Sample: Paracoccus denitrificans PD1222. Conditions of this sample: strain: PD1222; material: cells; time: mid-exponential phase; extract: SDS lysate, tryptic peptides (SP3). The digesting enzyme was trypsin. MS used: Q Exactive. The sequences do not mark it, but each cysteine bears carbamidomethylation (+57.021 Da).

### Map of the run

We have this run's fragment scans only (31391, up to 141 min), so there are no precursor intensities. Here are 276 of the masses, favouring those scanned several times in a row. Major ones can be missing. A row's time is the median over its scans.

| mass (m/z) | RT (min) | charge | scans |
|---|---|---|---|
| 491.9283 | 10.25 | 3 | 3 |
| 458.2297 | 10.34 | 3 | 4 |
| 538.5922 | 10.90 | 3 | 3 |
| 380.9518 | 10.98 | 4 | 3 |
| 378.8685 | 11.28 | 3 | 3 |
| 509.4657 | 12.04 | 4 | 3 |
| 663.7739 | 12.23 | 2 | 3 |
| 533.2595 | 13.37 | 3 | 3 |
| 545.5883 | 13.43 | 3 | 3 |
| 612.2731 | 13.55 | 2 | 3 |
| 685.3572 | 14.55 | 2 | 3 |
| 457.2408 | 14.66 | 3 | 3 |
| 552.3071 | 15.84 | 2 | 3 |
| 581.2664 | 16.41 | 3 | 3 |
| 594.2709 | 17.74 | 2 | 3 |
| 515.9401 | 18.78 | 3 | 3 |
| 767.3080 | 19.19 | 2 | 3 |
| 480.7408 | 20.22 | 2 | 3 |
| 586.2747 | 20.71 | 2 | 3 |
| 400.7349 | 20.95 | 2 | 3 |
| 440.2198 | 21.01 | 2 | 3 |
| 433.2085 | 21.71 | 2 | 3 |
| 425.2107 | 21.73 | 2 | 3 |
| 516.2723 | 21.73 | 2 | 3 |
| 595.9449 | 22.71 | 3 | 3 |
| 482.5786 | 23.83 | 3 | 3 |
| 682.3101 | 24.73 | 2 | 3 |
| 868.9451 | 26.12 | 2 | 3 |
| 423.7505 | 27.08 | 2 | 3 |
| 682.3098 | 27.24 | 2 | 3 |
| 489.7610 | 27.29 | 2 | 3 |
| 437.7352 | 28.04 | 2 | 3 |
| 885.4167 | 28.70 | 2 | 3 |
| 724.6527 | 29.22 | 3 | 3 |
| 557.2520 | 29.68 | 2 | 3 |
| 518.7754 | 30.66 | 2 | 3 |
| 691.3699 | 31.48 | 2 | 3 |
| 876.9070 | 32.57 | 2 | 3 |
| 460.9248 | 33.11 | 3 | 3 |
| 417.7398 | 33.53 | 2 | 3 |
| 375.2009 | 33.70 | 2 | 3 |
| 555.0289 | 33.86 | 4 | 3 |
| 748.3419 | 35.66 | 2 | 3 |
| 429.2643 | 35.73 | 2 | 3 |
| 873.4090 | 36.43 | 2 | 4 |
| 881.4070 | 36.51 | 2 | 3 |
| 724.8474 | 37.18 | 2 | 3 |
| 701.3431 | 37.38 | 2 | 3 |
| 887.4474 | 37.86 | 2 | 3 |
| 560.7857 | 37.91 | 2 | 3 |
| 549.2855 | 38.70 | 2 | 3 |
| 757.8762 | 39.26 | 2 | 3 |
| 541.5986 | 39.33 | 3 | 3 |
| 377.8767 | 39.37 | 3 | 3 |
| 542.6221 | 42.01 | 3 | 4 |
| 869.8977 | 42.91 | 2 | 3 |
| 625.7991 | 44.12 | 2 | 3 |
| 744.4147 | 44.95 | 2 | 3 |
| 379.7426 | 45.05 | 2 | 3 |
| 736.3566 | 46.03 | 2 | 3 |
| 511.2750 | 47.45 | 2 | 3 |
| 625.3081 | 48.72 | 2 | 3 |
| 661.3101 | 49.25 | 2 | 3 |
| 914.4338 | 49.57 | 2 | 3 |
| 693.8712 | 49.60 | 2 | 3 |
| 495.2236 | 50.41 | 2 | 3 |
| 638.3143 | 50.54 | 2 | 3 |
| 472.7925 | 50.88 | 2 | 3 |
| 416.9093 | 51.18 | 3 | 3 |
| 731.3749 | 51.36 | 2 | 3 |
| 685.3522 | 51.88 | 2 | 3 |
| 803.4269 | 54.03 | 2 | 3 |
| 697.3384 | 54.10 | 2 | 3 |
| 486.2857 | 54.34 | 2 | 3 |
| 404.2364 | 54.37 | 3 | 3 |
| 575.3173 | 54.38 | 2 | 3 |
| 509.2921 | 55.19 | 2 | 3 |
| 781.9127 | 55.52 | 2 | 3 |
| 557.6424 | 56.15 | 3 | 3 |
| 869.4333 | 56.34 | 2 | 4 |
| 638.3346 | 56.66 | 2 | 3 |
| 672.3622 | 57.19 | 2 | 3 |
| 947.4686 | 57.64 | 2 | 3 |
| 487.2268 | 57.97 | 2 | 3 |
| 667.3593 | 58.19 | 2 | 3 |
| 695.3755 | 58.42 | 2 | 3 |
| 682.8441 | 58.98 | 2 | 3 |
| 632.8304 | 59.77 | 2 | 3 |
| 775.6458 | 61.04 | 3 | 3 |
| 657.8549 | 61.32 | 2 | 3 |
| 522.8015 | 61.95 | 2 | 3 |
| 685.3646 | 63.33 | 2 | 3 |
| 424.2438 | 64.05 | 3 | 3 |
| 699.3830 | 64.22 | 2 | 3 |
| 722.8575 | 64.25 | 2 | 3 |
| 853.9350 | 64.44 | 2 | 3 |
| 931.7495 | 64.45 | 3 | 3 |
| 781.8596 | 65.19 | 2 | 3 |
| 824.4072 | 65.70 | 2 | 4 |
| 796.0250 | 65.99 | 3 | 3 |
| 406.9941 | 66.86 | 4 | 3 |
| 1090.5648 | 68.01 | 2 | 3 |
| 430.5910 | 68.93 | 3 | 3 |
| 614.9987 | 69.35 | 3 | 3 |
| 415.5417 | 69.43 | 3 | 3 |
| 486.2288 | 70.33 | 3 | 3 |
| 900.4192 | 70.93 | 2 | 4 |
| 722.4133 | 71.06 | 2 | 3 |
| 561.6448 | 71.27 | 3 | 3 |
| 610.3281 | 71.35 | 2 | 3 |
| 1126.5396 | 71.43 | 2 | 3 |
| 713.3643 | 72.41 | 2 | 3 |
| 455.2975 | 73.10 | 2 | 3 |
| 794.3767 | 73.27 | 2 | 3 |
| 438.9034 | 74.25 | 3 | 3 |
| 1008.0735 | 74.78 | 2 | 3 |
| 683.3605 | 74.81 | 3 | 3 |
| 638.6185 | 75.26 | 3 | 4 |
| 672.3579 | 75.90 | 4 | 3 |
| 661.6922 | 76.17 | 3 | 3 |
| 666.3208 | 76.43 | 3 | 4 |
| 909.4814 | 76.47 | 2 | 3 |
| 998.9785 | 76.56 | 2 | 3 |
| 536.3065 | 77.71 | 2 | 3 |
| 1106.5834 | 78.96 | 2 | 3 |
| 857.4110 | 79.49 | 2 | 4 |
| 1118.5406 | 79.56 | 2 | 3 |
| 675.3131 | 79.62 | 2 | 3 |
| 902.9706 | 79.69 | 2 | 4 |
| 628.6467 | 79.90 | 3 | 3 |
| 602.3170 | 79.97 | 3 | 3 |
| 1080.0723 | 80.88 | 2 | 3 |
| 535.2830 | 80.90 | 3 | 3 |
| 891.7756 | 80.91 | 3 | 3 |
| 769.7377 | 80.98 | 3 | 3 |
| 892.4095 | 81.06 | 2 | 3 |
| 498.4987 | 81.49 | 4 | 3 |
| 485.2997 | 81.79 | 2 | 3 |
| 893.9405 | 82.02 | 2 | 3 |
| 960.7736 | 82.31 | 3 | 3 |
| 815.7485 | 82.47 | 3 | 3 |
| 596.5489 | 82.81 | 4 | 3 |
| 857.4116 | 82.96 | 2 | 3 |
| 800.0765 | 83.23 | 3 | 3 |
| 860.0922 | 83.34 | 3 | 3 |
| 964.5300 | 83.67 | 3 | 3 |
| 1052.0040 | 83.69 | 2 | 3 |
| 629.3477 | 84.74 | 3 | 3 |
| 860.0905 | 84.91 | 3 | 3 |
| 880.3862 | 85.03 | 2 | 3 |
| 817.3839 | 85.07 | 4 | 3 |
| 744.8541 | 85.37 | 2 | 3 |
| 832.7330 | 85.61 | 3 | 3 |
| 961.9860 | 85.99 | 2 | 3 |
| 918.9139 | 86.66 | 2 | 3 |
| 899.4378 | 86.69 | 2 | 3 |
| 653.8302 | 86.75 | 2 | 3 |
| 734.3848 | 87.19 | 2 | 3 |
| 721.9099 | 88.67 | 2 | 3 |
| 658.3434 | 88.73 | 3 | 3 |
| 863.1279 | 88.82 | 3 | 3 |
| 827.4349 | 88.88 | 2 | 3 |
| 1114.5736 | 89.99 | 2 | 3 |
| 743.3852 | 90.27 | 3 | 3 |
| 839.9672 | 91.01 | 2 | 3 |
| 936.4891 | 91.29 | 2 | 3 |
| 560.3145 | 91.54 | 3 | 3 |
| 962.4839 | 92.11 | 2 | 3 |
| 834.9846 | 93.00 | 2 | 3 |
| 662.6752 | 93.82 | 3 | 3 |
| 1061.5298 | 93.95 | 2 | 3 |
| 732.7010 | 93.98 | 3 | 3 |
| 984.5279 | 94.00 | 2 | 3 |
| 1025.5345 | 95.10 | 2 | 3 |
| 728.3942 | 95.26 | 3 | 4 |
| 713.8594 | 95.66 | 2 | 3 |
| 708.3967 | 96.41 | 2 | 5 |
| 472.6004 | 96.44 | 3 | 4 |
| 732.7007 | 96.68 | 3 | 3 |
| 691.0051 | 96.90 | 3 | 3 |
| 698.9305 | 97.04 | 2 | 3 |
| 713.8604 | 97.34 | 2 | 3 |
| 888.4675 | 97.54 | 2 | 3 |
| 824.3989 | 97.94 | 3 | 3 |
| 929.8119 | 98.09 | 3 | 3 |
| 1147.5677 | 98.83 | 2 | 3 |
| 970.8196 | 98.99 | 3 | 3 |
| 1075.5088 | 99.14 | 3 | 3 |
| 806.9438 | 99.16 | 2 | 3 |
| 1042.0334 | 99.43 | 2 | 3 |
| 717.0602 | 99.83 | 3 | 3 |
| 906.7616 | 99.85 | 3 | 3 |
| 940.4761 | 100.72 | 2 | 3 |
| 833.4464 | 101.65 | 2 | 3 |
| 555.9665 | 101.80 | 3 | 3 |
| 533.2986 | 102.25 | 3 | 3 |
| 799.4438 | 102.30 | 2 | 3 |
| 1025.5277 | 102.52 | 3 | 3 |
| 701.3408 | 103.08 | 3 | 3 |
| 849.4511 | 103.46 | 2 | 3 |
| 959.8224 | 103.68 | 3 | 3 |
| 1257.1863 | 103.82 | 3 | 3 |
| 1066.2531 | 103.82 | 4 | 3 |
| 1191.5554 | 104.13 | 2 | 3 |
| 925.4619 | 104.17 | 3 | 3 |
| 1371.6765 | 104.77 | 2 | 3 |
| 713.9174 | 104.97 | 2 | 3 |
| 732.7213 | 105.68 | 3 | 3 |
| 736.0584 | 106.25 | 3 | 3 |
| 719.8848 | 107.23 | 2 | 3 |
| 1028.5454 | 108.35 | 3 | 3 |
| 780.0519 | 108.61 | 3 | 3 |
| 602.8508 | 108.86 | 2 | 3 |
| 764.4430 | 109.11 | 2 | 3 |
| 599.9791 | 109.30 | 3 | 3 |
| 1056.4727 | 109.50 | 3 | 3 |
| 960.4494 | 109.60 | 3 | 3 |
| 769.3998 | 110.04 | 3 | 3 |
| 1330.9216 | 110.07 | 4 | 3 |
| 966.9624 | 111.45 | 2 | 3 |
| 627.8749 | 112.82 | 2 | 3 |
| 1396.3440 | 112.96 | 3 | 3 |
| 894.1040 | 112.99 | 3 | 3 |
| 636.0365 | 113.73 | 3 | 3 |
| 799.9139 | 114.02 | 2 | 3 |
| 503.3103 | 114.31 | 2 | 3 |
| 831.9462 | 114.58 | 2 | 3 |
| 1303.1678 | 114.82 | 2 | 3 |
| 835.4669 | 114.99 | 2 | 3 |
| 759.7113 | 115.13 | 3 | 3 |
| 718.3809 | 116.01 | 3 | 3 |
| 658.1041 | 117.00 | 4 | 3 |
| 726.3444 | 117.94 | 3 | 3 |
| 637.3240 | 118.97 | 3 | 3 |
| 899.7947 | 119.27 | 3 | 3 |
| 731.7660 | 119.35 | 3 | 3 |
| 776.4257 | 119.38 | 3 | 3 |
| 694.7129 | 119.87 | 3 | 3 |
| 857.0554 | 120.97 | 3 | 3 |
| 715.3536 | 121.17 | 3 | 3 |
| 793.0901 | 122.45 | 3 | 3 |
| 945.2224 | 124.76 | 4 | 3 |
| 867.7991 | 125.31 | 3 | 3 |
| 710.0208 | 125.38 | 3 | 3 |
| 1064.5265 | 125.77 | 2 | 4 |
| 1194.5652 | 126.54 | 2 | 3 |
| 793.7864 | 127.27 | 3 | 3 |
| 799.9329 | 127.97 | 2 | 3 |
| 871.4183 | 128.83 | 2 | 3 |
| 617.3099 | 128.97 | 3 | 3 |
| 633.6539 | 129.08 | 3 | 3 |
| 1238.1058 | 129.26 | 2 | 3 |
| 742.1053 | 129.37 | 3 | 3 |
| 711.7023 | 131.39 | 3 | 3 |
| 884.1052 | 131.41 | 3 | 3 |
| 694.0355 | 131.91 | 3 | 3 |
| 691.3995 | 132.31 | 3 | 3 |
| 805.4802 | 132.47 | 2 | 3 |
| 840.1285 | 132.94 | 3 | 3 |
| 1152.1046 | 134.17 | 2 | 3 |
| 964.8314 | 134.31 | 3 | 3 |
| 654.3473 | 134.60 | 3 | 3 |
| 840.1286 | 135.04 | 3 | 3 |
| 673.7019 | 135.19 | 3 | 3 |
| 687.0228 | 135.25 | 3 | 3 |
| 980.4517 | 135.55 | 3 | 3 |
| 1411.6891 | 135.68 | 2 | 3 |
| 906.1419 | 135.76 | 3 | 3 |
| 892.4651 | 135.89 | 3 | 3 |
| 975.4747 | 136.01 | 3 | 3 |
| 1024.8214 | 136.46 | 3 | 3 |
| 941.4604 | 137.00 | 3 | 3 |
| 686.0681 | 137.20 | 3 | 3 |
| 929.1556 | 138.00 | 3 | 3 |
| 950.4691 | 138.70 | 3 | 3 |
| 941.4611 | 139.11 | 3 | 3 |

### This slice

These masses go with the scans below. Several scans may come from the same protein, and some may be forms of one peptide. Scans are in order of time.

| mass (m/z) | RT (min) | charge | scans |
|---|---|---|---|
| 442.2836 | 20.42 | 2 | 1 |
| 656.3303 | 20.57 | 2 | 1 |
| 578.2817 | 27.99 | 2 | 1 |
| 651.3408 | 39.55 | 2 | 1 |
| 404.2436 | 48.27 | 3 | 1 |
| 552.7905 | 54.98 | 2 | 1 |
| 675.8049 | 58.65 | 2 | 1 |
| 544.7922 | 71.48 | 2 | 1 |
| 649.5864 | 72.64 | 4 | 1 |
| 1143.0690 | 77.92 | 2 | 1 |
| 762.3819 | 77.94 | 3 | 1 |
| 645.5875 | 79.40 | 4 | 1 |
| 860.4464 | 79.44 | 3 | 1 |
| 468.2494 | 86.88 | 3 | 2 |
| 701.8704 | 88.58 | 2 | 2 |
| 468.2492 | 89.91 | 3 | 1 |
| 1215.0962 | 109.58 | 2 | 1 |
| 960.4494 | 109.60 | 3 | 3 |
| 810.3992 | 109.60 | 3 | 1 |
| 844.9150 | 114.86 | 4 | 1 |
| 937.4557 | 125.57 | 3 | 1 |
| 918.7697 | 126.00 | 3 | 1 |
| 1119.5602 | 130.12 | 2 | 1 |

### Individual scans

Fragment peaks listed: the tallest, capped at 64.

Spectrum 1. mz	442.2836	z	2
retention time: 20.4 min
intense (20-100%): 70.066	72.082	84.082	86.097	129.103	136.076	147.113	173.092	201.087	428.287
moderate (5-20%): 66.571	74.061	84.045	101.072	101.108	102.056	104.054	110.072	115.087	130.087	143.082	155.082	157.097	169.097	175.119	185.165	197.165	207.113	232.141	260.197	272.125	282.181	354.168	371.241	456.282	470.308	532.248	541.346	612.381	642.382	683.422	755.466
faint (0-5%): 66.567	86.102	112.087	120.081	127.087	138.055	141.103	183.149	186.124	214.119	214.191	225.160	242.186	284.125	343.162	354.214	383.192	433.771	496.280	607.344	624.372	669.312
Peptide matches:
1. KIVDPAIK, 0.99
Source protein: Aspartate-semialdehyde dehydrogenase (asd, A1B5R5)
Peak assignments: 129.103: y1-H2O, 84.082: immonium K-NH3, 86.097: immonium L/I, 428.287: y4, 70.066: immonium P, 72.082: immonium V, 147.113: y1, 642.382: y6, 130.087: y1-NH3, 755.466: y7, 260.197: y2, 456.282: b4, 282.181: int PAI, 101.108: a1, 433.771: p-NH3++, 242.186: b2, 225.160: b2-NH3, 383.192: int VDPA, 284.125: int DPA, 214.191: a2, 624.372: b6, 607.344: b6-NH3

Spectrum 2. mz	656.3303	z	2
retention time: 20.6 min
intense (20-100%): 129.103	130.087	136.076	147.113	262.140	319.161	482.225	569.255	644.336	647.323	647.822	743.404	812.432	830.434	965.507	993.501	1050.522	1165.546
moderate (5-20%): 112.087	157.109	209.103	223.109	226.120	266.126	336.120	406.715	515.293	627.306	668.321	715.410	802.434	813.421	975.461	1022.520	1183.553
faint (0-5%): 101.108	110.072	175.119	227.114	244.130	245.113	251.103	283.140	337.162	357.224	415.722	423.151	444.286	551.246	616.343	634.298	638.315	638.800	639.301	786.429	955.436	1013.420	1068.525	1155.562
Peptide matches:
1. RSLGTEVSYGDK, 0.99
Source protein: Aspartate-semialdehyde dehydrogenase (asd, A1B5R5)
Peak assignments: 147.113: y1, 319.161: y3, 129.103: y1-H2O, 136.076: immonium Y, 1165.546: b11, 644.336: b6, 130.087: y1-NH3, 830.434: b8, 262.140: y2, 743.404: b7, 569.255: y5, 482.225: y4, 647.822: p-NH3++, 993.501: b9, 647.323: p-H2O++, 965.507: a9, 1050.522: b10, 812.432: b8-H2O, 668.321: y6, 715.410: a7, 515.293: b5, 336.120: int YGD, 1022.520: a10, 223.109: int SY-CO, 406.715: b8-H2O++, 112.087: immonium R-NH3, 627.306: b6-NH3, 251.103: int SY, 616.343: a6, 423.151: int SYGD, 1155.562: y11, 244.130: y2-H2O, 245.113: y2-NH3, 101.108: immonium K, 551.246: y5-H2O, 1068.525: y10, 955.436: y9, 415.722: b8++, 357.224: b3, 227.114: b2-NH3

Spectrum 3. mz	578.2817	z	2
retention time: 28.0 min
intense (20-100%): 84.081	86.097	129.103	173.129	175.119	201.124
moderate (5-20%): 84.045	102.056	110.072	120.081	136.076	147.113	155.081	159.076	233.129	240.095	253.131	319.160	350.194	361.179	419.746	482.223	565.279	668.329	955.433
Against scan 2, this peptide measures about 156.10 Da lighter. Recurring here: scan 2's y1, y3, y4, y6 and y9. Shifted by that mass: that scan's b3 to 201.124 (b2 here).
Peptide matches:
1. SLGTEVSYGDK, 0.99
Source protein: Aspartate-semialdehyde dehydrogenase (asd, A1B5R5)
Peak assignments: 173.129: a2, 86.097: immonium L/I, 129.103: y1-H2O, 201.124: b2, 84.081: immonium K-NH3, 955.433: y9, 84.045: immonium E-H2O, 147.113: y1, 102.056: immonium E, 482.223: y4, 668.329: y6, 136.076: immonium Y, 319.160: y3, 159.076: int GT

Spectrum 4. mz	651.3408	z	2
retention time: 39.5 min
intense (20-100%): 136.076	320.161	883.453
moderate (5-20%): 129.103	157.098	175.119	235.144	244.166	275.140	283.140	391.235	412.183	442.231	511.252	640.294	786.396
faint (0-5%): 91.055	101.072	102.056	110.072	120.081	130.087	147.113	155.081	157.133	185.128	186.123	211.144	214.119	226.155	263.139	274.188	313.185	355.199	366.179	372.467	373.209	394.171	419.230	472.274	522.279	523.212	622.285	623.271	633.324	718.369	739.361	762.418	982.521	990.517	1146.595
Peptide matches:
1. GVYVPGQEVEPK, 0.99
Source protein: Aspartate-semialdehyde dehydrogenase (asd, A1B5R5)
Peak assignments: 136.076: immonium Y, 883.453: y8, 320.161: b3, 235.144: int VY-CO, 442.231: y8++, 640.294: int PGQEVE, 129.103: a2, 244.166: y2, 157.098: b2, 283.140: int PGQ, 412.183: int PGQE, 391.235: a4, 786.396: y7, 511.252: int PGQEV, 355.199: y3-H2O, 982.521: y9, 472.274: y4, 147.113: y1, 419.230: b4, 263.139: int VY, 373.209: y3, 101.072: immonium Q, 102.056: immonium E, 155.081: int PG, 130.087: y1-NH3, 226.155: y2-H2O

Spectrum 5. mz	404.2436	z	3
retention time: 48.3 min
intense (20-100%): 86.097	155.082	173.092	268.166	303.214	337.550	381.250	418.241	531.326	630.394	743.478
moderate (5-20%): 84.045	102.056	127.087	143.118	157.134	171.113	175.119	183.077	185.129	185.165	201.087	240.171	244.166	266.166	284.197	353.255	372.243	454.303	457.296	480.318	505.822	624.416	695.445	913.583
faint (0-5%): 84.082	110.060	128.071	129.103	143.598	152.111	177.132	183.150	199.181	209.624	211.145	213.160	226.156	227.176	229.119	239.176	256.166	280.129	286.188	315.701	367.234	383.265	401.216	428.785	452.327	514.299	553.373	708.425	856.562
Peptide matches:
1. EAPGILVIDKR, 0.99
Source protein: Aspartate-semialdehyde dehydrogenase (asd, A1B5R5)
Peak assignments: 86.097: immonium L/I, 155.082: int PG, 303.214: y2, 337.550: y9+++, 268.166: int PGI, 173.092: a2, 531.326: y4, 418.241: y3, 381.250: int PGIL, 630.394: y5, 743.478: y6, 175.119: y1, 457.296: y8++, 183.077: b2-H2O, 480.318: int PGILV, 143.118: int GI-CO, 372.243: y6++, 505.822: y9++, 284.197: int GIL, 171.113: int GI, 913.583: y8, 102.056: a1, 266.166: y4++, 185.165: int LV-CO, 84.045: immonium E-H2O, 127.087: int PG-CO, 201.087: b2, 315.701: y5++, 213.160: int LV, 199.181: int IL-CO, 856.562: y7, 143.598: y2-NH3++, 428.785: y7++, 383.265: int GILV, 227.176: int IL, 152.111: y2++, 401.216: y3-NH3, 84.082: immonium K-NH3, 209.624: y3++, 286.188: y2-NH3, 229.119: int ID, 280.129: b3-H2O, 514.299: y4-NH3
Apparently also in the isolation window: IAAVPLPK, 2+, precursor 404.77. Ions: 185.129: b2, 244.166: y2, 256.166: b3, 454.303: y4, 553.373: y5, 695.445: y7

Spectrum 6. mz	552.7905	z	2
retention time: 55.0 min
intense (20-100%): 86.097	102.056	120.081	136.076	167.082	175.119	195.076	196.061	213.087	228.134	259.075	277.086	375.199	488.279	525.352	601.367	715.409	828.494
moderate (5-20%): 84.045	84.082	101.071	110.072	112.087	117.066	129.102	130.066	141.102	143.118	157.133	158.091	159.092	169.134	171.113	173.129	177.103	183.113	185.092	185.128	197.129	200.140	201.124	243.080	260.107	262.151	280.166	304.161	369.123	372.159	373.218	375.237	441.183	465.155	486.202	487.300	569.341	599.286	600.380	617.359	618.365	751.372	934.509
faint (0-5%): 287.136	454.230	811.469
Peptide matches:
1. EM(ox)LNILAER, 0.99
Source protein: Aspartate-semialdehyde dehydrogenase (asd, A1B5R5)
Peak assignments: 86.097: immonium L/I, 259.075: b2-H2O, 175.119: y1, 488.279: y4, 828.494: y7, 715.409: y6, 375.199: y3, 601.367: y5, 102.056: a1, 213.087: b2-CH4SO, 277.086: b2, 228.134: int LN, 84.045: immonium E-H2O, 372.159: b3-H2O, 304.161: y2, 486.202: b4-H2O, 157.133: int LA-CO, 185.128: int LA, 599.286: b5-H2O, 200.140: int LN-CO, 112.087: immonium R-NH3, 158.091: y1-NH3, 287.136: y2-NH3, 811.469: y7-NH3

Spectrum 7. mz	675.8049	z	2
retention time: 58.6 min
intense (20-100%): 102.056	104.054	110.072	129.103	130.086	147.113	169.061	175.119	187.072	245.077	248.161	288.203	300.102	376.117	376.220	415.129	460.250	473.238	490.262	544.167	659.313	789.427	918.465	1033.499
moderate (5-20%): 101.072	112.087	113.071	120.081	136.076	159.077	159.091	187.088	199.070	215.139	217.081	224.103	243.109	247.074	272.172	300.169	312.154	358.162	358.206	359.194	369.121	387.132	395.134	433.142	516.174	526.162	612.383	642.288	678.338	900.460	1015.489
Peptide matches:
1. EGMDELWNQTK, 0.99
Source protein: Aspartate-semialdehyde dehydrogenase (asd, A1B5R5)
Peak assignments: 104.054: immonium M, 490.262: y4, 245.077: int DE, 789.427: y6, 300.102: b3-H2O, 415.129: b4-H2O, 187.072: b2, 248.161: y2, 1033.499: y8, 544.167: b5-H2O, 129.103: y1-H2O, 147.113: y1, 130.086: y1-NH3, 169.061: b2-H2O, 659.313: y5-NH3, 376.220: y3, 918.465: y7, 473.238: y4-NH3, 376.117: int MDE, 102.056: a1, 247.074: int MD, 101.072: immonium Q, 359.194: y3-NH3, 243.109: int NQ, 358.206: y3-H2O, 358.162: int DEL, 159.091: immonium W, 900.460: y7-H2O, 159.077: a2, 300.169: int LW, 217.081: int DE-CO, 1015.489: y8-H2O, 433.142: b4

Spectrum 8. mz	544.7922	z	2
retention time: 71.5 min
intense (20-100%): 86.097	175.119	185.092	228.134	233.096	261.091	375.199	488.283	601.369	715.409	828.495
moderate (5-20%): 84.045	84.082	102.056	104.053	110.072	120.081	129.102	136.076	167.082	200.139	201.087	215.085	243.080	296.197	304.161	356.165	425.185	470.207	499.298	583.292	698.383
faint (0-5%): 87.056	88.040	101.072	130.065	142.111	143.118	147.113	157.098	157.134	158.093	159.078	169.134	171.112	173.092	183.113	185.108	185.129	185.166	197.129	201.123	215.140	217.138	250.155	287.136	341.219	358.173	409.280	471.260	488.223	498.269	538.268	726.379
Relative to scan 6, the neutral mass is about 16.00 Da lighter. The peaks in common include scan 6's y1, y2, y3, y4, y5, y6 and y7. Moved by the same mass: that scan's b2 to 261.091.
Peptide matches:
1. EMLNILAER, 0.99
Source protein: Aspartate-semialdehyde dehydrogenase (asd, A1B5R5)
Peak assignments: 86.097: immonium L/I, 488.283: y4, 715.409: y6, 233.096: a2, 175.119: y1, 375.199: y3, 228.134: int LN, 828.495: y7, 261.091: b2, 601.369: y5, 104.053: immonium M, 102.056: a1, 356.165: b3-H2O, 200.139: int LN-CO, 304.161: y2, 583.292: b5-H2O, 84.045: immonium E-H2O, 243.080: b2-H2O, 470.207: b4-H2O, 698.383: y6-NH3, 201.087: int AE, 173.092: int AE-CO, 157.134: int LA-CO, 488.223: b4, 87.056: immonium N, 158.093: y1-NH3, 287.136: y2-NH3, 358.173: y3-NH3, 341.219: int LNI, 471.260: y4-NH3, 185.129: int LA

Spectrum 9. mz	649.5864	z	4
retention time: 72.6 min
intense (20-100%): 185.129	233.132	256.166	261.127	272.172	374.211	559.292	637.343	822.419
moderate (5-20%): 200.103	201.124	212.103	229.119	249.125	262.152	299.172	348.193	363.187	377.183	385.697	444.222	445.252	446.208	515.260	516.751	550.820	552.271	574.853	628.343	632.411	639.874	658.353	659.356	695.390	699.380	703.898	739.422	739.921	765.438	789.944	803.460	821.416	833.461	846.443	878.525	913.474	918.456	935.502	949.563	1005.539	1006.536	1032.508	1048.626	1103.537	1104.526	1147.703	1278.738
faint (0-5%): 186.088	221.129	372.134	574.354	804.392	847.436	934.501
Peptide matches:
1. M(ox)IIANPNCSTAQMVVALKPLHDR, 0.99
Source protein: Aspartate-semialdehyde dehydrogenase (asd, A1B5R5)
Peak assignments: 637.343: y5, 233.132: a2, 374.211: b3, 261.127: b2, 559.292: b5, 1048.626: y9, 949.563: y8, 833.461: y15++, 765.438: y6, 739.921: y13++ 13C, 789.944: y14++, 878.525: y7, 739.422: y13++, 639.874: y11++, 1147.703: y10, 445.252: b4, 703.898: y12++, 913.474: y16++, 1278.738: y11, 299.172: int IAN, 695.390: y12-NH3++, 372.134: int PNC, 574.354: y10++
Apparently also in the isolation window: DLTKPEYANAFALAGDPR, 3+, precursor 650.33. Ions: 229.119: b2, 272.172: y2, 444.222: y4, 515.260: y5, 628.343: y6, 699.380: y7, 846.443: y8, 918.456: b8, 1032.508: b9, 1103.537: b10

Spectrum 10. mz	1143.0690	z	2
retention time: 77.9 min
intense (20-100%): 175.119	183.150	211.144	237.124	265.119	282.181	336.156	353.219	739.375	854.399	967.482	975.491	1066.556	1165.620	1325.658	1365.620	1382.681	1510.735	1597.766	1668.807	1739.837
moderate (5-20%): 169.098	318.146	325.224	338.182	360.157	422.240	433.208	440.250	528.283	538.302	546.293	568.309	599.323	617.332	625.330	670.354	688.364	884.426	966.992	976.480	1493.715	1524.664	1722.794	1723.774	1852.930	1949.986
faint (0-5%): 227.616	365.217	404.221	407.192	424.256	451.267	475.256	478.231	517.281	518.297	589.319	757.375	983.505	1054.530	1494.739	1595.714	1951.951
Peptide matches:
1. TYAPIAASQGCVVIDNSSLYR, 0.99
Source protein: Aspartate-semialdehyde dehydrogenase (asd, A1B5R5)
Peak assignments: 1597.766: y14, 1382.681: y12, 1668.807: y15, 967.482: y8, 282.181: int API, 854.399: y7, 183.150: int PI-CO, 1739.837: y16, 739.375: y6, 1066.556: y9, 353.219: int APIA, 265.119: b2, 1510.735: y13, 211.144: int PI, 336.156: b3, 1325.658: y11, 237.124: a2, 975.491: y18++, 1165.620: y10, 175.119: y1, 1949.986: y18, 433.208: b4, 617.332: b6, 625.330: y5, 1722.794: y16-NH3, 546.293: b5, 338.182: y2, 538.302: y4, 568.309: int PIAASQ, 318.146: b3-H2O, 1852.930: y17, 1493.715: y13-NH3, 169.098: int AP, 440.250: int PIAAS, 670.354: b7-H2O, 599.323: b6-H2O, 966.992: y18-NH3++, 528.283: b5-H2O, 688.364: b7, 451.267: y3, 518.297: a5

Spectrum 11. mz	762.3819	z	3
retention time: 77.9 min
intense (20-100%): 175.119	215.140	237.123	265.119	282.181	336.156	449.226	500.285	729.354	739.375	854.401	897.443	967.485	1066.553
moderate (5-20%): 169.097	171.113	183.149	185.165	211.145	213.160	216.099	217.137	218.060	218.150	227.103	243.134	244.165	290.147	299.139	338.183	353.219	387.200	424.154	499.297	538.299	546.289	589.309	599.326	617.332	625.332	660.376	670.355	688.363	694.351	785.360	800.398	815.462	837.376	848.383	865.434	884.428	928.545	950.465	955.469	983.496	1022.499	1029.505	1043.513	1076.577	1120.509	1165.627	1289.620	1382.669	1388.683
The same neutral mass as scan 10, at another charge and at about the same time. Recurring here: that scan's y4, y5, y6, y7, y8, y9, y10 and y12.
Peptide matches:
1. TYAPIAASQGCVVIDNSSLYR, 0.99
Source protein: Aspartate-semialdehyde dehydrogenase (asd, A1B5R5)
Peak assignments: 967.485: y8, 854.401: y7, 237.123: a2, 1066.553: y9, 265.119: b2, 739.375: y6, 175.119: y1, 336.156: b3, 282.181: int API, 625.332: y5, 1165.627: y10, 183.149: int PI-CO, 353.219: int APIA, 169.097: int AP, 538.299: y4, 617.332: b6, 1382.669: y12, 688.363: b7, 211.145: int PI, 338.183: y2, 950.465: y8-NH3, 837.376: y7-NH3, 185.165: int VI-CO, 216.099: int SQ, 670.355: b7-H2O, 213.160: int VI, 546.289: b5, 218.060: int GC, 660.376: a7, 1120.509: b11

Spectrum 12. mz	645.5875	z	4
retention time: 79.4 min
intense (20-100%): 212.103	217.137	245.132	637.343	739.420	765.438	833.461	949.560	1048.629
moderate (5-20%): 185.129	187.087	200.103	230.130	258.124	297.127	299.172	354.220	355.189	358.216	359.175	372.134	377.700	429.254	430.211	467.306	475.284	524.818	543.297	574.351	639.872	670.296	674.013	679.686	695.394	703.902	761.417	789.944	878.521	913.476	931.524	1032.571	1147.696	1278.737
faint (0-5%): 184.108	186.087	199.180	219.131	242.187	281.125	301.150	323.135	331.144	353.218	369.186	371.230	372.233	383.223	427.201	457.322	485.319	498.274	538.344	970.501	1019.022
Compared with scan 9, this peptide measures about 16.00 Da lighter. Recurring here: that scan's y10++, y11, y11++, y12++, y13++, y14++, y15++ and y16++. Shifted by that mass: scan 9's b2 to 245.132, b3 to 358.216, b4 to 429.254, b5 to 543.297.
Peptide matches:
1. MIIANPNCSTAQMVVALKPLHDR, 0.99
Source protein: Aspartate-semialdehyde dehydrogenase (asd, A1B5R5)
Peak assignments: 217.137: a2, 637.343: y5, 245.132: b2, 1048.629: y9, 949.560: y8, 212.103: int NP, 739.420: y13++, 765.438: y6, 833.461: y15++, 358.216: b3, 299.172: int IAN, 878.521: y7, 789.944: y14++, 543.297: b5, 639.872: y11++, 703.902: y12++, 913.476: y16++, 524.818: y9++, 1147.696: y10, 574.351: y10++, 679.686: y18+++, 185.129: int IA, 429.254: b4, 430.211: int AQMV, 695.394: y12-NH3++, 200.103: int AQ, 1278.737: y11, 372.134: int PNC, 475.284: y8++, 359.175: int QMV, 970.501: y17++, 184.108: int NP-CO, 301.150: int TAQ, 186.087: int AN, 1019.022: y18++, 331.144: int AQM, 242.187: int LK, 383.223: y6++

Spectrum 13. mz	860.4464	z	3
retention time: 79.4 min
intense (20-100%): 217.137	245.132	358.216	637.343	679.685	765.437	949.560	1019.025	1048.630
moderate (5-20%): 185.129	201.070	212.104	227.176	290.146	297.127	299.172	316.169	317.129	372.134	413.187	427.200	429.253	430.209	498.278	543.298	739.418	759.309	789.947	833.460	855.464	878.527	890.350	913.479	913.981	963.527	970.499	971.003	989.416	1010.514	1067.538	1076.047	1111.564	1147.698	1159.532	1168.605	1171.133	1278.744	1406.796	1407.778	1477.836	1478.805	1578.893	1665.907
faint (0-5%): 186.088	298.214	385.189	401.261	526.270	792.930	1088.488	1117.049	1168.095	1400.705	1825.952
Same neutral mass as scan 12, in a different charge state and at about the same time. Shared peaks include scan 12's y10, y11, y13++, y14++, y15++, y16++, y17++ and y18++.
Peptide matches:
1. MIIANPNCSTAQMVVALKPLHDR, 0.99
Source protein: Aspartate-semialdehyde dehydrogenase (asd, A1B5R5)
Peak assignments: 245.132: b2, 1019.025: y18++, 217.137: a2, 637.343: y5, 358.216: b3, 949.560: y8, 1048.630: y9, 765.437: y6, 299.172: int IAN, 1076.047: y19++, 913.981: y16++ 13C, 429.253: b4, 1147.698: y10, 1111.564: y20++, 1278.744: y11, 185.129: int IA, 1010.514: y18-NH3++, 878.527: y7, 1406.796: y12, 913.479: y16++, 212.104: int NP, 833.460: y15++, 1168.605: y21++ 13C, 372.134: int PNC, 971.003: y17++ 13C, 1477.836: y13, 970.499: y17++, 543.298: b5, 789.947: y14++, 739.418: y13++, 1067.538: y19-NH3++, 290.146: y2, 1665.907: y15, 1578.893: y14, 227.176: int II, 298.214: int IIA, 1168.095: y21++, 526.270: b5-NH3, 1825.952: y16, 401.261: a4, 186.088: int AN

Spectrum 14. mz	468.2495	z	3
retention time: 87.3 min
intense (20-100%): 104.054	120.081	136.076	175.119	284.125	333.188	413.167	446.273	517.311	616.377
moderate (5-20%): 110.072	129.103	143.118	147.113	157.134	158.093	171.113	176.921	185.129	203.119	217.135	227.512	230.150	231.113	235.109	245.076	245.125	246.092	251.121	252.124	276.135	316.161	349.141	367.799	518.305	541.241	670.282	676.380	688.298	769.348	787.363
Peptide matches:
1. QFPADEVVALASR, 0.99
Source protein: Aspartate-semialdehyde dehydrogenase (asd, A1B5R5)
Peak assignments: 120.081: immonium F, 517.311: y5, 446.273: y4, 616.377: y6, 175.119: y1, 333.188: y3, 413.167: int PADE, 284.125: int PAD, 143.118: int VA-CO, 185.129: int AL, 787.363: b7, 158.093: y1-NH3, 245.125: y2-NH3, 276.135: b2, 769.348: b7-H2O, 670.282: b6-H2O, 688.298: b6, 157.134: int AL-CO, 541.241: b5-H2O, 171.113: int VA, 316.161: y3-NH3, 245.076: int DE

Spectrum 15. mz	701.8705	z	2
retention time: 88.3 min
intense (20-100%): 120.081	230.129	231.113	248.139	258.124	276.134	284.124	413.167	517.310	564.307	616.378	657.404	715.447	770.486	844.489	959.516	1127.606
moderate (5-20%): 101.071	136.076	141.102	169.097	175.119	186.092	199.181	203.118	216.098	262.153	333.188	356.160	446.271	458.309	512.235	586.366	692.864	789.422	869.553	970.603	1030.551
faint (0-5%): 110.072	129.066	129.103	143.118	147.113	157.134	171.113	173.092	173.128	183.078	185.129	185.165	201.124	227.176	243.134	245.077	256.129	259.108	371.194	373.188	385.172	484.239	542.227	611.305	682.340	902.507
The same neutral mass as scan 14, at another charge. Recurring here: scan 14's b2, y1, y3, y4, y5 and y6.
Peptide matches:
1. QFPADEVVALASR, 0.99
Source protein: Aspartate-semialdehyde dehydrogenase (asd, A1B5R5)
Peak assignments: 1127.606: y11, 248.139: a2, 616.378: y6, 284.124: int PAD, 258.124: b2-H2O, 413.167: int PADE, 959.516: y9, 517.310: y5, 120.081: immonium F, 564.307: y11++, 844.489: y8, 715.447: y7, 276.134: b2, 175.119: y1, 1030.551: y10, 169.097: int PA, 141.102: int PA-CO, 692.864: p-H2O++, 333.188: y3, 512.235: int PADEV, 446.271: y4, 101.071: a1, 356.160: b3-NH3, 262.153: y2, 542.227: b5-NH3, 245.077: int DE, 259.108: b2-NH3, 611.305: int PADEVV, 157.134: int AL-CO, 143.118: int VA-CO, 171.113: int VA, 185.129: int AL, 373.188: b3

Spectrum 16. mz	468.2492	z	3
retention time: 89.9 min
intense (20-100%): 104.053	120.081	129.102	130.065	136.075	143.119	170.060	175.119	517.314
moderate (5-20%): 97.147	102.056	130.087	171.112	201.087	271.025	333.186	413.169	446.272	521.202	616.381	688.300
Same neutral mass as scan 15, in a different charge state, but 2 min later. Shared peaks include scan 15's y1, y3, y4, y5 and y6.
Peptide matches:
1. QFPADEVVALASR, 0.99
Source protein: Aspartate-semialdehyde dehydrogenase (asd, A1B5R5)
Peak assignments: 517.314: y5, 175.119: y1, 120.081: immonium F, 143.119: int VA-CO, 616.381: y6, 413.169: int PADE, 333.186: y3, 446.272: y4, 102.056: immonium E, 688.300: b6, 171.112: int VA

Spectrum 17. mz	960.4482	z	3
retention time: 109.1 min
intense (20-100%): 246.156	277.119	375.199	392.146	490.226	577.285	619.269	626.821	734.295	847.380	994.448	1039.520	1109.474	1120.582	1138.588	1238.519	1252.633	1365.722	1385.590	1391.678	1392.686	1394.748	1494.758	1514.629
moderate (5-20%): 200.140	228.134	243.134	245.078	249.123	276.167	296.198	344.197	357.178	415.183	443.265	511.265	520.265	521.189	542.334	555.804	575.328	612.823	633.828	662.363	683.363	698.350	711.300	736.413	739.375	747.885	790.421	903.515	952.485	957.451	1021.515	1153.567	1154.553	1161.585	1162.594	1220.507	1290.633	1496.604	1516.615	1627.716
Peptide matches:
1. VPVFVGHSESVNIEFEDFLDEDEAR, 0.99
Source protein: Aspartate-semialdehyde dehydrogenase (asd, A1B5R5)
Peak assignments: 734.295: y6, 1385.590: y11, 1109.474: y9, 847.380: y7, 626.821: b12++, 994.448: y8, 1238.519: y10, 1252.633: b12, 1514.629: y12, 619.269: y5, 375.199: y3, 1138.588: b11, 1039.520: b10, 246.156: y2, 1494.758: b14, 1365.722: b13, 490.226: y4, 392.146: int FED, 1120.582: b11-H2O, 277.119: int EF, 683.363: b13++, 357.178: int NIE, 520.265: b10++, 249.123: int EF-CO, 952.485: b9, 200.140: int NI-CO, 228.134: int NI, 747.885: b14++, 1021.515: b10-H2O, 1220.507: y10-H2O, 243.134: int IE, 443.265: b4, 296.198: b3, 1627.716: y13, 739.375: b14-NH3++, 344.197: int PVF, 245.078: int ED, 736.413: b7, 542.334: b5, 521.189: int EFED

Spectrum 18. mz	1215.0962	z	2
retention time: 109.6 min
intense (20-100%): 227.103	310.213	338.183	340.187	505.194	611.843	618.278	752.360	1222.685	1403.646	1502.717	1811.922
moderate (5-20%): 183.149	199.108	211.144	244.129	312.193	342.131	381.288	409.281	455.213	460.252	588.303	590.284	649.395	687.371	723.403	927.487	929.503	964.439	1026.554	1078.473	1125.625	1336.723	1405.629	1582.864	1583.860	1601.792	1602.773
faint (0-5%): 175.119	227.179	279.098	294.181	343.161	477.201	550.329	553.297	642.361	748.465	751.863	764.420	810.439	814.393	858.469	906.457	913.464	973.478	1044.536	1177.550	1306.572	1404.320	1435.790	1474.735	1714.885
Peptide matches:
1. YDPEIPLVVPEVNPDAVEDYR, 0.99
Source protein: Aspartate-semialdehyde dehydrogenase (asd, A1B5R5)
Peak assignments: 1403.646: y12, 1811.922: y16, 227.103: int PE, 340.187: int PEI, 310.213: int PLV, 618.278: b5, 1502.717: y13, 338.183: y2, 505.194: b4, 752.360: y6, 409.281: int PLVV, 211.144: int IP, 342.131: int DPE, 964.439: y8, 927.487: b8, 183.149: int IP-CO, 649.395: int PEIPLV, 1601.792: y14, 1078.473: y9, 199.108: int PE-CO, 590.284: a5, 455.213: int DPEI, 1026.554: b9, 477.201: a4, 175.119: y1, 1177.550: y10, 906.457: y16++, 550.329: int PEIPL, 343.161: int EVN, 279.098: b2, 751.863: y13++

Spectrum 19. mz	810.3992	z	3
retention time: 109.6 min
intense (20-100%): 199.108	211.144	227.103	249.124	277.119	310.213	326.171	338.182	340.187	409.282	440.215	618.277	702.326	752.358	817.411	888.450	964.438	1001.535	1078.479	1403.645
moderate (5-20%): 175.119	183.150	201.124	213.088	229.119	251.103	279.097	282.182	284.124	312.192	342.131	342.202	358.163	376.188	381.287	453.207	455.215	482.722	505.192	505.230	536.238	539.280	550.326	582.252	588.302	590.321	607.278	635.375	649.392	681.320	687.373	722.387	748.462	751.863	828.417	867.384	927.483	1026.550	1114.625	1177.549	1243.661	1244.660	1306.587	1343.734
The same neutral mass as scan 18, in a different charge state and at about the same time. The peaks in common include scan 18's y1, y2, y6, y8, y9, y10, y12 and y13++.
Peptide matches:
1. YDPEIPLVVPEVNPDAVEDYR, 0.99
Source protein: Aspartate-semialdehyde dehydrogenase (asd, A1B5R5)
Peak assignments: 964.438: y8, 338.182: y2, 1403.645: y12, 310.213: int PLV, 340.187: int PEI, 752.358: y6, 618.277: b5, 1078.479: y9, 409.282: int PLVV, 702.326: y12++, 326.171: int VPE, 440.215: int PEVN, 1177.549: y10, 482.722: y8++, 927.483: b8, 649.392: int PEIPLV, 867.384: y7, 505.192: b4, 342.131: int DPE, 582.252: y4, 279.097: b2, 751.863: y13++, 681.320: y5, 1026.550: b9, 175.119: y1, 635.375: int PLVVPE, 1306.587: y11, 453.207: y3, 828.417: b7, 251.103: a2, 550.326: int PEIPL, 455.215: int DPEI, 284.124: int PDA
Apparently also in the isolation window: FEVELIAPIAMEEK, 2+, precursor 809.92. Ions: 277.119: b2, 376.188: b3, 505.230: b4, 536.238: y4, 607.278: y5, 817.411: y7, 888.450: y8, 1001.535: y9, 1114.625: y10, 1243.661: y11

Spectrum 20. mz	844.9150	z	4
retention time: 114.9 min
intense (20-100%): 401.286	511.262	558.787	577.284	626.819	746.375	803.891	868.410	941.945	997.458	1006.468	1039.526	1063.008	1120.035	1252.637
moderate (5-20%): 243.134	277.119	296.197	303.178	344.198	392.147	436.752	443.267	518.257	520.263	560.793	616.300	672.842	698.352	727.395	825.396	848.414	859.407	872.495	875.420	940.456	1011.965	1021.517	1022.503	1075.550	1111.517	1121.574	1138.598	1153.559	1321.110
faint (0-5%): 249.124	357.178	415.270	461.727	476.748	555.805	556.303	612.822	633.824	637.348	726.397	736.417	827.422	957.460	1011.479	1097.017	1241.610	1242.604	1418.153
Against scan 17, the neutral mass is about 497.31 Da heavier. Shared peaks include that scan's b3, b4, b7, b10, b10++, b11, b12 and b12++. Shifted by that mass: scan 17's y3 to 872.495 (y7 here).
Peptide matches:
1. VPVFVGHSESVNIEFEDFLDEDEARDILR, 0.99
Source protein: Aspartate-semialdehyde dehydrogenase (asd, A1B5R5)
Peak assignments: 941.945: y15++, 1006.468: y16++, 803.891: y13++, 868.410: y14++, 626.819: b12++, 746.375: y12++, 1252.637: b12, 1120.035: y18++, 558.787: y9++, 401.286: y3, 1063.008: y17++, 997.458: y16-H2O++, 511.262: b10-H2O++, 1039.526: b10, 520.263: b10++, 672.842: y11++, 616.300: y10++, 1021.517: b10-H2O, 1138.598: b11, 443.267: b4, 859.407: y14-H2O++, 243.134: int IE, 296.197: b3, 560.793: b11-H2O++, 344.198: int PVF, 872.495: y7, 392.147: int FED, 1111.517: y18-NH3++, 436.752: y7++, 1321.110: y22++, 277.119: int EF, 357.178: int NIE, 1418.153: y24++, 249.124: int EF-CO, 736.417: b7, 415.270: a4, 637.348: int PVFVGH, 476.748: b9++

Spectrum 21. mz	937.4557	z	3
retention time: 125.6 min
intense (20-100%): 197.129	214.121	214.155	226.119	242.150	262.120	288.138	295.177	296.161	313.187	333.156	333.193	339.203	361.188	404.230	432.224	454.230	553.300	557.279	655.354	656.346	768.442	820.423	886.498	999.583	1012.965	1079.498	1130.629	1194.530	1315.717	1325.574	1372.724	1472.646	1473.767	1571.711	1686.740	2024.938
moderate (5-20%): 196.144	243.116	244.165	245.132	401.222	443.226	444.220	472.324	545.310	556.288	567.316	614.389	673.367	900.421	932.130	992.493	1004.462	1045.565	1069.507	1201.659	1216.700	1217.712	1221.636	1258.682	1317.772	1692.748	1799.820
Peptide matches:
1. QIAFNVIPQIDVFMDSGDTKEEWK, 0.90
Source protein: Aspartate-semialdehyde dehydrogenase (asd, A1B5R5)
Peak assignments: 214.155: a2, 1012.965: y17++, 454.230: int PQID, 226.119: int PQ, 656.346: b6-NH3, 432.224: int AFNV, 768.442: b7-H2O, 1472.646: y12, 242.150: b2, 1194.530: y10, 2024.938: y17, 333.156: int AFN, 1079.498: y9, 313.187: b3, 1325.574: y11, 339.203: int IPQ, 262.120: int FN, 333.193: y2, 214.121: int NV, 361.188: int FNV, 557.279: b5-NH3, 655.354: b6-H2O, 553.300: int PQIDV, 296.161: b3-NH3, 820.423: y6, 295.177: b3-H2O, 1686.740: y14, 1571.711: y13, 1069.507: y18++, 444.220: y3-H2O, 1004.462: y17-NH3++, 556.288: b5-H2O, 443.226: b4-NH3, 900.421: y15++, 673.367: b6, 1799.820: y15
Apparently also in the isolation window: GVMLTGGGAMLGELDLALR, 2+, precursor 937.50. Ions: 288.138: b3, 401.222: b4, 472.324: y4, 886.498: y8, 999.583: y9, 1130.629: y10, 1201.659: y11, 1258.682: y12, 1372.724: y14

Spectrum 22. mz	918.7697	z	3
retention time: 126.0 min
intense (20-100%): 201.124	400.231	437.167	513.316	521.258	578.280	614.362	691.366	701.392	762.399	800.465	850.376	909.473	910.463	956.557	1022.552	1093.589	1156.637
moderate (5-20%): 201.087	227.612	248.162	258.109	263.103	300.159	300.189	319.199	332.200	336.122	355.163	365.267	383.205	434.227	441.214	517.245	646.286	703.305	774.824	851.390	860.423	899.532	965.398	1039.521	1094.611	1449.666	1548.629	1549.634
Peptide matches:
1. CKDIEGFDFTGYDIALFAIGSDATK, 0.99
Source protein: Aspartate-semialdehyde dehydrogenase (asd, A1B5R5)
Peak assignments: 909.473: y9, 578.280: y6, 691.366: y7, 762.399: y8, 1093.589: y11, 1022.552: y10, 850.376: b7, 521.258: y5, 437.167: int TGYD, 1549.634: b13 13C, 319.199: y3, 1548.629: b13, 517.245: b4, 965.398: b8, 434.227: y4, 248.162: y2, 774.824: b13++, 646.286: b5, 300.159: int IEG, 703.305: b6, 263.103: int FD, 332.200: int ALF, 336.122: int GYD

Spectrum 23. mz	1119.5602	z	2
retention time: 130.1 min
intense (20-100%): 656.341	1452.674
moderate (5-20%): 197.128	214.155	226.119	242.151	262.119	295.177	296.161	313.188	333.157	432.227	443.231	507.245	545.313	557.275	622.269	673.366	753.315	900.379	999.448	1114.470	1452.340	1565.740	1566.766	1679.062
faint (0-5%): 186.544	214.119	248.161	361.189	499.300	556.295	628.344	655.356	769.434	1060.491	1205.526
Against scan 21, the neutral mass is about 572.24 Da lighter. Shared peaks include scan 21's b2, b3 and b6. Shifted by that mass: scan 21's y17 to 1452.674 (y13 here).
Peptide matches:
1. QIAFNVIPQIDVFMDSGDTK, 0.99
Source protein: Aspartate-semialdehyde dehydrogenase (asd, A1B5R5)
Peak assignments: 1452.674: y13, 656.341: b6-NH3, 214.155: a2, 333.157: int AFN, 242.151: b2, 432.227: int AFNV, 557.275: b5-NH3, 673.366: b6, 313.188: b3, 262.119: int FN, 900.379: y8, 1114.470: y10, 296.161: b3-NH3, 999.448: y9, 753.315: y7, 295.177: b3-H2O, 226.119: int PQ, 507.245: y5, 443.231: b4-NH3, 622.269: y6, 655.356: b6-H2O, 248.161: y2, 361.189: int FNV, 556.295: b5-H2O, 214.119: int NV

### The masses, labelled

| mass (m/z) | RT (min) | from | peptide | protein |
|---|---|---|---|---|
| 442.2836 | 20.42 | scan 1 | KIVDPAIK | asd |
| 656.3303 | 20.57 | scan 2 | RSLGTEVSYGDK | asd |
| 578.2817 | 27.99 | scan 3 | SLGTEVSYGDK | asd |
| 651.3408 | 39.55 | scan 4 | GVYVPGQEVEPK | asd |
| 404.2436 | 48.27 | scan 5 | EAPGILVIDKR | asd |
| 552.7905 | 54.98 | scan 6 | EM(ox)LNILAER | asd |
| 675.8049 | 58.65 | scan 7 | EGMDELWNQTK | asd |
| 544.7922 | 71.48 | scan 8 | EMLNILAER | asd |
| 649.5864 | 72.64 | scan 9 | M(ox)IIANPNCSTAQMVVALKPLHDR | asd |
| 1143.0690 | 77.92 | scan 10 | TYAPIAASQGCVVIDNSSLYR | asd |
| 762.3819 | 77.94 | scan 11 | TYAPIAASQGCVVIDNSSLYR | asd |
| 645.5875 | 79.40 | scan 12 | MIIANPNCSTAQMVVALKPLHDR | asd |
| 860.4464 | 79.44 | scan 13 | MIIANPNCSTAQMVVALKPLHDR | asd |
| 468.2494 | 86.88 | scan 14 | QFPADEVVALASR | asd |
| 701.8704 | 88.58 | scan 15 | QFPADEVVALASR | asd |
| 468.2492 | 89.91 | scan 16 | QFPADEVVALASR | asd |
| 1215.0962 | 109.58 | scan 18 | YDPEIPLVVPEVNPDAVEDYR | asd |
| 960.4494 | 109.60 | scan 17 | VPVFVGHSESVNIEFEDFLDEDEAR | asd |
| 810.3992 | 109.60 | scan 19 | YDPEIPLVVPEVNPDAVEDYR | asd |
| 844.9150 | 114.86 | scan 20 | VPVFVGHSESVNIEFEDFLDEDEARDILR | asd |
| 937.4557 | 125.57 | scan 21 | QIAFNVIPQIDVFMDSGDTKEEWK | asd |
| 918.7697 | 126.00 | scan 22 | CKDIEGFDFTGYDIALFAIGSDATK | asd |
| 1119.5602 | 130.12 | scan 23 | QIAFNVIPQIDVFMDSGDTK | asd |

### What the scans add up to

- Scans 1, 2, 3, 4, 5, 6, 7, 8, 9, 10, 11, 12, 13, 14, 15, 16, 17, 18, 19, 20, 21, 22 and 23: 16 peptides of Aspartate-semialdehyde dehydrogenase (asd, A1B5R5). These scans cover residues 17-50, 54-120, 123-145, 165-187, 192-215, 222-229 and 237-276 of its 340 residues.